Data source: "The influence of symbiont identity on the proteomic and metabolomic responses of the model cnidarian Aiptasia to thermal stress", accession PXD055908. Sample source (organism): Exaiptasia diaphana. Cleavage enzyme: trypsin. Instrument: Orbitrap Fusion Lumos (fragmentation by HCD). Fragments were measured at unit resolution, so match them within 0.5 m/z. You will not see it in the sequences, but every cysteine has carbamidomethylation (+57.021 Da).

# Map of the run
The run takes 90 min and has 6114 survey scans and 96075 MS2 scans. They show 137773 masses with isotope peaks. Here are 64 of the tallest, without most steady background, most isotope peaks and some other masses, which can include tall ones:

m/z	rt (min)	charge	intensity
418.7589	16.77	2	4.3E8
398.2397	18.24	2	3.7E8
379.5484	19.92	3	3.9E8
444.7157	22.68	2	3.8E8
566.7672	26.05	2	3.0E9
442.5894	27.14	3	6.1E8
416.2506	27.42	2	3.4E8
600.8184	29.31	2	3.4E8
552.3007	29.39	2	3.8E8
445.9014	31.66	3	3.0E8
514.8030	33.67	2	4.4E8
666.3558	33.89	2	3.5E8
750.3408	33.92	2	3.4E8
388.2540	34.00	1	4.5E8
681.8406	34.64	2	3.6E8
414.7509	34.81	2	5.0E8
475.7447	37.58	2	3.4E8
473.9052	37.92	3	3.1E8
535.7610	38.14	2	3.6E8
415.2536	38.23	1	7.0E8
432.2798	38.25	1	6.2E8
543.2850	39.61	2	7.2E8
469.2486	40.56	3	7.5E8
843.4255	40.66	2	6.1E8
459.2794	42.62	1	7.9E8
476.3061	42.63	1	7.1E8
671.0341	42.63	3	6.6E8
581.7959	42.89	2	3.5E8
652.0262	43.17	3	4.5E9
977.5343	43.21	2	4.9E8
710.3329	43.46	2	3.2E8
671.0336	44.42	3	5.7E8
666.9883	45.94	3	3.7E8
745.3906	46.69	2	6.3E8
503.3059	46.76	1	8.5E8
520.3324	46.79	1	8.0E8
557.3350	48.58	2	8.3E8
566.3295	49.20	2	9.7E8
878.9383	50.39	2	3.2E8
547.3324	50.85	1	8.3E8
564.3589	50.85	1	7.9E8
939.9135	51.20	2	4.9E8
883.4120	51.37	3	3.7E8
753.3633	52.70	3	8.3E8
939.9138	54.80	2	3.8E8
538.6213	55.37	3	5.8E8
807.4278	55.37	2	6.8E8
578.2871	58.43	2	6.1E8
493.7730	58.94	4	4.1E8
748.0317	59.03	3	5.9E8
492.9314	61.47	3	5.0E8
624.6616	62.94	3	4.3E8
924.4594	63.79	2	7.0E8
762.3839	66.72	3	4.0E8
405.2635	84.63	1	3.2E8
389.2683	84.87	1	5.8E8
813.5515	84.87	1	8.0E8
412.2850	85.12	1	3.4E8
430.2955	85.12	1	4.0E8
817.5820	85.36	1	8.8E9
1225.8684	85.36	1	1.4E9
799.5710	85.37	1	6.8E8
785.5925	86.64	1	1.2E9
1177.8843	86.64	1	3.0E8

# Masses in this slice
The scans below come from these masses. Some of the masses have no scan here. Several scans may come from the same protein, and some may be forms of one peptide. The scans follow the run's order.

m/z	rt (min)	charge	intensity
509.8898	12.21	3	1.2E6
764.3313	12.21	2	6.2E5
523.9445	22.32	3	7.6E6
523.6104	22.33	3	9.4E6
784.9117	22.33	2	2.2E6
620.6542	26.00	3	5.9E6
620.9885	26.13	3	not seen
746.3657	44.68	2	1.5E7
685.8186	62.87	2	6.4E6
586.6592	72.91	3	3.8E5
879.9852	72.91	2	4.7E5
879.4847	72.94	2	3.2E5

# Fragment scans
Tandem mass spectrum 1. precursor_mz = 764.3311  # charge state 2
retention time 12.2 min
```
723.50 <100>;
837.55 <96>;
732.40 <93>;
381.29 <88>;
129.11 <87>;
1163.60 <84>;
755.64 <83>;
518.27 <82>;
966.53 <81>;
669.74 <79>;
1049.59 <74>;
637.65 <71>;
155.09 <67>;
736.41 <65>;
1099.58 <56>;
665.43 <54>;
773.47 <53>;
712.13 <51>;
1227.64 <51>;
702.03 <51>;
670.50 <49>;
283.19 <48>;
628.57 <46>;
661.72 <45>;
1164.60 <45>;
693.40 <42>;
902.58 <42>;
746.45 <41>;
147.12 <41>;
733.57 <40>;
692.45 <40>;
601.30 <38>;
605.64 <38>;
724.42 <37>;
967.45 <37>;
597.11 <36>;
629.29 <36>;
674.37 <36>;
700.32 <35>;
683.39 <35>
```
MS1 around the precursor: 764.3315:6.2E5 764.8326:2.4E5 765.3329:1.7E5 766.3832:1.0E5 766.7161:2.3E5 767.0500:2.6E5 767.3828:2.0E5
Possible identities:
1. ATQNM(ox)ETAM(ox)HSFK (prob. 99%)
Protein: Ig-like domain-containing protein (A0A913Y7Q2)
Peak identities: y1 147.12, b3-18 283.19, y3 381.29, y4 518.27, y5 665.43, y6 736.41, parent-18^2+ 755.64, y7 837.55, y8 966.53, y8 isotope 967.45, y10 1227.64

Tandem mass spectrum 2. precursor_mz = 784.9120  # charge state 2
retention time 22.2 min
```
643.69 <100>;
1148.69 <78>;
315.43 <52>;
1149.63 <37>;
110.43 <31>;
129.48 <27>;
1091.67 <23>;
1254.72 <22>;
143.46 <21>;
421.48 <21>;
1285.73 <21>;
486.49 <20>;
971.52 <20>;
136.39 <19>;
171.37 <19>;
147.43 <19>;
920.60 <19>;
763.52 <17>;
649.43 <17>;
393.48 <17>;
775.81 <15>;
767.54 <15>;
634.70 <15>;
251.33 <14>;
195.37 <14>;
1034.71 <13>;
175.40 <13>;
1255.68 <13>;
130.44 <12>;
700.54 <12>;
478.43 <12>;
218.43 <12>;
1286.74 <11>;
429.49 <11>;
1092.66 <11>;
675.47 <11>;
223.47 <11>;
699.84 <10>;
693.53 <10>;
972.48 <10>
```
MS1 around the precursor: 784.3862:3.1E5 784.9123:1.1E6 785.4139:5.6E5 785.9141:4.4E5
Possible identities:
1. AVIHGGGTINYGNPAK (prob. 99%)
Protein: Ig-like domain-containing protein (A0A913Y7Q2)
Peak identities: imm. H 110.43, y1 147.43, b2 171.37, y2 218.43, y3 315.43, a4 393.48, b4 421.48, y4 429.49, b5 478.43, y5 486.49, y13^2+ 643.69, y6 649.43, b8-18 675.47, b8 693.53, y7 763.52, b10 920.60, y10 1034.71, y11 1091.67, y11 isotope 1092.66, y12 1148.69, y12 isotope 1149.63, b13 1254.72, b13 isotope 1255.68, y13 1285.73, y13 isotope 1286.74

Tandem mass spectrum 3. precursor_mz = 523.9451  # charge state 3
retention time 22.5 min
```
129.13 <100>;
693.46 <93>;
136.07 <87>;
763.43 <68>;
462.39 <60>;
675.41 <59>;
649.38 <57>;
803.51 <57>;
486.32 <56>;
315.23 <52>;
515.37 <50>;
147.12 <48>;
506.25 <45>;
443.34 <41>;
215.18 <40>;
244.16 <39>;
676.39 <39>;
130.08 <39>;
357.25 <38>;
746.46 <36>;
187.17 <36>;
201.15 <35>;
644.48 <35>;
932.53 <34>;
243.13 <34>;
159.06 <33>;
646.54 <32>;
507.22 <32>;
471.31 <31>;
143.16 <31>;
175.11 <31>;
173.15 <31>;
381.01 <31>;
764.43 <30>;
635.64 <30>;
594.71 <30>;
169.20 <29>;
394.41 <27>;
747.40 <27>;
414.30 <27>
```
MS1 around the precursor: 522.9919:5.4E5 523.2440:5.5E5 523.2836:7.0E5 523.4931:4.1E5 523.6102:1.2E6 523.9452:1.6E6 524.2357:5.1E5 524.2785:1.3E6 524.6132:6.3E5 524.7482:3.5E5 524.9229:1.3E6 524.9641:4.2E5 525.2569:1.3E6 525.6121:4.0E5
Possible identities:
1. AVIHGGGTINYGNPAK picked at isotope +1 (prob. 99%)
Protein: Ig-like domain-containing protein (A0A913Y7Q2)
Peak identities: y1-18 129.13, imm. Y 136.07, a2 143.16, y1 147.12, y3 315.23, y5 486.32, y6 649.38, b8 693.46, y7 763.43, y7 isotope 764.43

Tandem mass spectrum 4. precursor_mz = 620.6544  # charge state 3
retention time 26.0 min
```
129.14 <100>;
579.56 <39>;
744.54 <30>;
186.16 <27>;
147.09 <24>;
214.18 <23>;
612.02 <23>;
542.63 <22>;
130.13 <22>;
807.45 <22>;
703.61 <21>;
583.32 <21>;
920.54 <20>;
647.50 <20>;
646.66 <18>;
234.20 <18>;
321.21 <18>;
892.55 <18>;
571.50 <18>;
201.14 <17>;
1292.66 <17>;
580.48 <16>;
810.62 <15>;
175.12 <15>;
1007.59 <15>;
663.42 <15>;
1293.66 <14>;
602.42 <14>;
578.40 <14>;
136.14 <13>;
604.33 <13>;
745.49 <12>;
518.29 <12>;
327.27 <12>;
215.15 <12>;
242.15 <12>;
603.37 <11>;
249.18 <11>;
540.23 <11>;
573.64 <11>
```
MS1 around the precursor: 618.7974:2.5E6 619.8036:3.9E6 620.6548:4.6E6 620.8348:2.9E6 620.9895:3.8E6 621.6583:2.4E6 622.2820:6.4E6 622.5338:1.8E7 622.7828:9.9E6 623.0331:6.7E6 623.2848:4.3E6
Possible identities:
1. IKNVITDDDEAKGQWK (prob. 90%)
Protein: Ig-like domain-containing protein (A0A913Y7Q2)
Peak identities: y1-18 129.14, y1 147.09, a2 214.18, b2 242.15, y4 518.29, y15^3+ 583.32, y5 or y11^2+ 646.66, y12^2+ 703.61, y11 1292.66, y11 isotope 1293.66

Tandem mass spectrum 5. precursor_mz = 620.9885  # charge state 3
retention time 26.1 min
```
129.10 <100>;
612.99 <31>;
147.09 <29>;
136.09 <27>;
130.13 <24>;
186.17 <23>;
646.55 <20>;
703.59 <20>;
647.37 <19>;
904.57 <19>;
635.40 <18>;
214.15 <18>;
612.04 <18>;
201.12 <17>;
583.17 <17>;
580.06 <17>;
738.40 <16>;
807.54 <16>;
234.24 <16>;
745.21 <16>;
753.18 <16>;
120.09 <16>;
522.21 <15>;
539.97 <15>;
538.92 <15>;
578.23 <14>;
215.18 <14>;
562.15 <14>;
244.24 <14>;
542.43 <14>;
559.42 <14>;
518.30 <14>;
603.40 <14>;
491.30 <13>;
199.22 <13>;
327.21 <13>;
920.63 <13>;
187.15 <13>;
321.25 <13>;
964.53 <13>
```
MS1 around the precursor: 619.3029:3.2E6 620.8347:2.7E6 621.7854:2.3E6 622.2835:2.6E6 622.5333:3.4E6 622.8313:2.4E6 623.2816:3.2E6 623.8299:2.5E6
Possible identities:
1. IKNVITDDDEAKGQWK picked at isotope +1 (prob. 90%)
Protein: Ig-like domain-containing protein (A0A913Y7Q2)
Peak identities: y1-18 129.10, y1 147.09, a2 214.15, y4 518.30, y9^2+ 538.92, y15^3+ 583.17, y5 or y11^2+ 646.55, y12^2+ 703.59, y13^2+ 753.18

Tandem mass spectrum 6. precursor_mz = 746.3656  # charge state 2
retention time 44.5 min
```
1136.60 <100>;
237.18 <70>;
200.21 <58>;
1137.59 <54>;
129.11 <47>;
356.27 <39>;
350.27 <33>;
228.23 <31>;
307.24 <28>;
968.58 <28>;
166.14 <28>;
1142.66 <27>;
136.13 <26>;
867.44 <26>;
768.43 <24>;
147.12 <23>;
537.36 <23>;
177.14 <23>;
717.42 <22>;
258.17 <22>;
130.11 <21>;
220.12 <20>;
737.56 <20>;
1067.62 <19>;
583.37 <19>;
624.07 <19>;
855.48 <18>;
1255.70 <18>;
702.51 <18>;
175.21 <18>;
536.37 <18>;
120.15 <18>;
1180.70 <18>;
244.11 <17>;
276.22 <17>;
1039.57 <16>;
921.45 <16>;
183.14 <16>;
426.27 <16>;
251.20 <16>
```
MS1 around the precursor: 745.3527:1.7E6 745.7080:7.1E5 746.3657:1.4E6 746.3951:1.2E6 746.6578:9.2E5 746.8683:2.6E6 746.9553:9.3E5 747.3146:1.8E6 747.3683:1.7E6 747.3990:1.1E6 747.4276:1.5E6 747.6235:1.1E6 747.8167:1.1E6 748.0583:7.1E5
Possible identities:
1. NLQPGDVGQYICK (prob. 99%)
Protein: Ig-like domain-containing protein (A0A913Y7Q2)
Peak identities: y1-18 129.11, imm. Y 136.13, y1 147.12, a2 200.21, b2 228.23, y2 307.24, b3 356.27, y4 583.37, y11-18^2+ 624.07, parent-18^2+ 737.56, y6 768.43, y7 867.44, y9 1039.57, y10 1136.60, y10 isotope 1137.59

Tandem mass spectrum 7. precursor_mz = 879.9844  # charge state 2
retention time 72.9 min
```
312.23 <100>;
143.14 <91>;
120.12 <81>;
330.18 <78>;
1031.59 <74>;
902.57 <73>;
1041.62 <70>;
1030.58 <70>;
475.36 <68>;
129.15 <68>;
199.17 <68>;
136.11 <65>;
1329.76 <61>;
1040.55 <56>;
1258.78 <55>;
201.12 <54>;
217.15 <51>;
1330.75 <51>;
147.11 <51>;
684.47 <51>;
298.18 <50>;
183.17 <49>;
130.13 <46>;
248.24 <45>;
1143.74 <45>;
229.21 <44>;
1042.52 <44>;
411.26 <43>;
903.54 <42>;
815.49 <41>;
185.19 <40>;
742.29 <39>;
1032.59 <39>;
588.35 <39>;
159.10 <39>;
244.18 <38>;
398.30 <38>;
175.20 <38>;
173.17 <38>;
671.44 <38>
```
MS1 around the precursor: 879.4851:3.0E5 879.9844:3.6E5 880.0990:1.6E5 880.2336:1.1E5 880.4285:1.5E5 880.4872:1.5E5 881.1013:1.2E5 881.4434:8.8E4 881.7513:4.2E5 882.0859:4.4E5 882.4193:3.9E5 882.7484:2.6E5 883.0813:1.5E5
Possible identities:
1. ESIVADLQSQVINLTK picked at isotope +1 (prob. 99%)
Protein: GRIP domain-containing protein (A0A913WUH0)
Peak identities: y1-18 129.15, y1 147.11, b2-18 199.17, b2 217.15, y2 248.24, b3-18 312.23, b3 330.18, b4-18 411.26, y4 475.36, y5 588.35, y7 815.49, y8 902.57, y8 isotope 903.54, y9 1030.58, y10 1143.74, y11 1258.78, y12 1329.76, y12 isotope 1330.75

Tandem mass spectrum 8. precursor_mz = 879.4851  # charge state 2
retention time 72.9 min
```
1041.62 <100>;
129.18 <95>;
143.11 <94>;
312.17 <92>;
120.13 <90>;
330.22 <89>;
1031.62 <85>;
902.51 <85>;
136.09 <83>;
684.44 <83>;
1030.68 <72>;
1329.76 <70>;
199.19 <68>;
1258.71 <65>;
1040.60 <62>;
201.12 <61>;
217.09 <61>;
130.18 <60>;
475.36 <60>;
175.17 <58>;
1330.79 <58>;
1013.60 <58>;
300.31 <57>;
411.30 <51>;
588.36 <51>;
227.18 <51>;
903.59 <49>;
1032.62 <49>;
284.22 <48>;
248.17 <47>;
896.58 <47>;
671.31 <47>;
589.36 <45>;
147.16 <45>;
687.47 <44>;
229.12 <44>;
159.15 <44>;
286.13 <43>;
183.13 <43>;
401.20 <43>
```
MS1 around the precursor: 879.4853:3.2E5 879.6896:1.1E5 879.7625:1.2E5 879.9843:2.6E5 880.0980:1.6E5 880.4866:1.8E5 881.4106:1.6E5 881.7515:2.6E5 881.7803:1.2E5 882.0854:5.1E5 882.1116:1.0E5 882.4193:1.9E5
Possible identities:
1. ESIVADLQSQVINLTK (prob. 99%)
Protein: GRIP domain-containing protein (A0A913WUH0)
Peak identities: y1-18 129.18, y1 147.16, b2 217.09, y2 248.17, b3-18 312.17, b3 330.22, b4-18 411.30, y4 475.36, y5 588.36, y6 687.47, y8 902.51, y8 isotope 903.59, y9 1030.68, y11 1258.71, y12 1329.76, y12 isotope 1330.79

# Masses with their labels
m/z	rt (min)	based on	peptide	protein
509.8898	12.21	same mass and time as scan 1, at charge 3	ATQNM(ox)ETAM(ox)HSFK	Ig-like domain-containing protein (A0A913Y7Q2)
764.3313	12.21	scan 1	ATQNM(ox)ETAM(ox)HSFK	Ig-like domain-containing protein (A0A913Y7Q2)
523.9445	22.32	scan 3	AVIHGGGTINYGNPAK picked at isotope +1	Ig-like domain-containing protein (A0A913Y7Q2)
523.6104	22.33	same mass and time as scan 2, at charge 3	AVIHGGGTINYGNPAK	Ig-like domain-containing protein (A0A913Y7Q2)
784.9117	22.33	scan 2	AVIHGGGTINYGNPAK	Ig-like domain-containing protein (A0A913Y7Q2)
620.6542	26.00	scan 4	IKNVITDDDEAKGQWK	Ig-like domain-containing protein (A0A913Y7Q2)
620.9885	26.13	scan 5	IKNVITDDDEAKGQWK picked at isotope +1	Ig-like domain-containing protein (A0A913Y7Q2)
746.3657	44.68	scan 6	NLQPGDVGQYICK	Ig-like domain-containing protein (A0A913Y7Q2)
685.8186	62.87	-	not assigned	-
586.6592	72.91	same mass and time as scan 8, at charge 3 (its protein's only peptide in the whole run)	ESIVADLQSQVINLTK	GRIP domain-containing protein (A0A913WUH0) (rests on one peptide)
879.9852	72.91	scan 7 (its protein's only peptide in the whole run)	ESIVADLQSQVINLTK picked at isotope +1	GRIP domain-containing protein (A0A913WUH0) (rests on one peptide)
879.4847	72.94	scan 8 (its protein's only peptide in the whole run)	ESIVADLQSQVINLTK	GRIP domain-containing protein (A0A913WUH0) (rests on one peptide)

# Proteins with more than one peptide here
- Scans 1, 2, 3, 4, 5 and 6: 4 peptides of Ig-like domain-containing protein (A0A913Y7Q2). These scans cover residues 88-103, 130-145 and 291-316 of its 366 residues.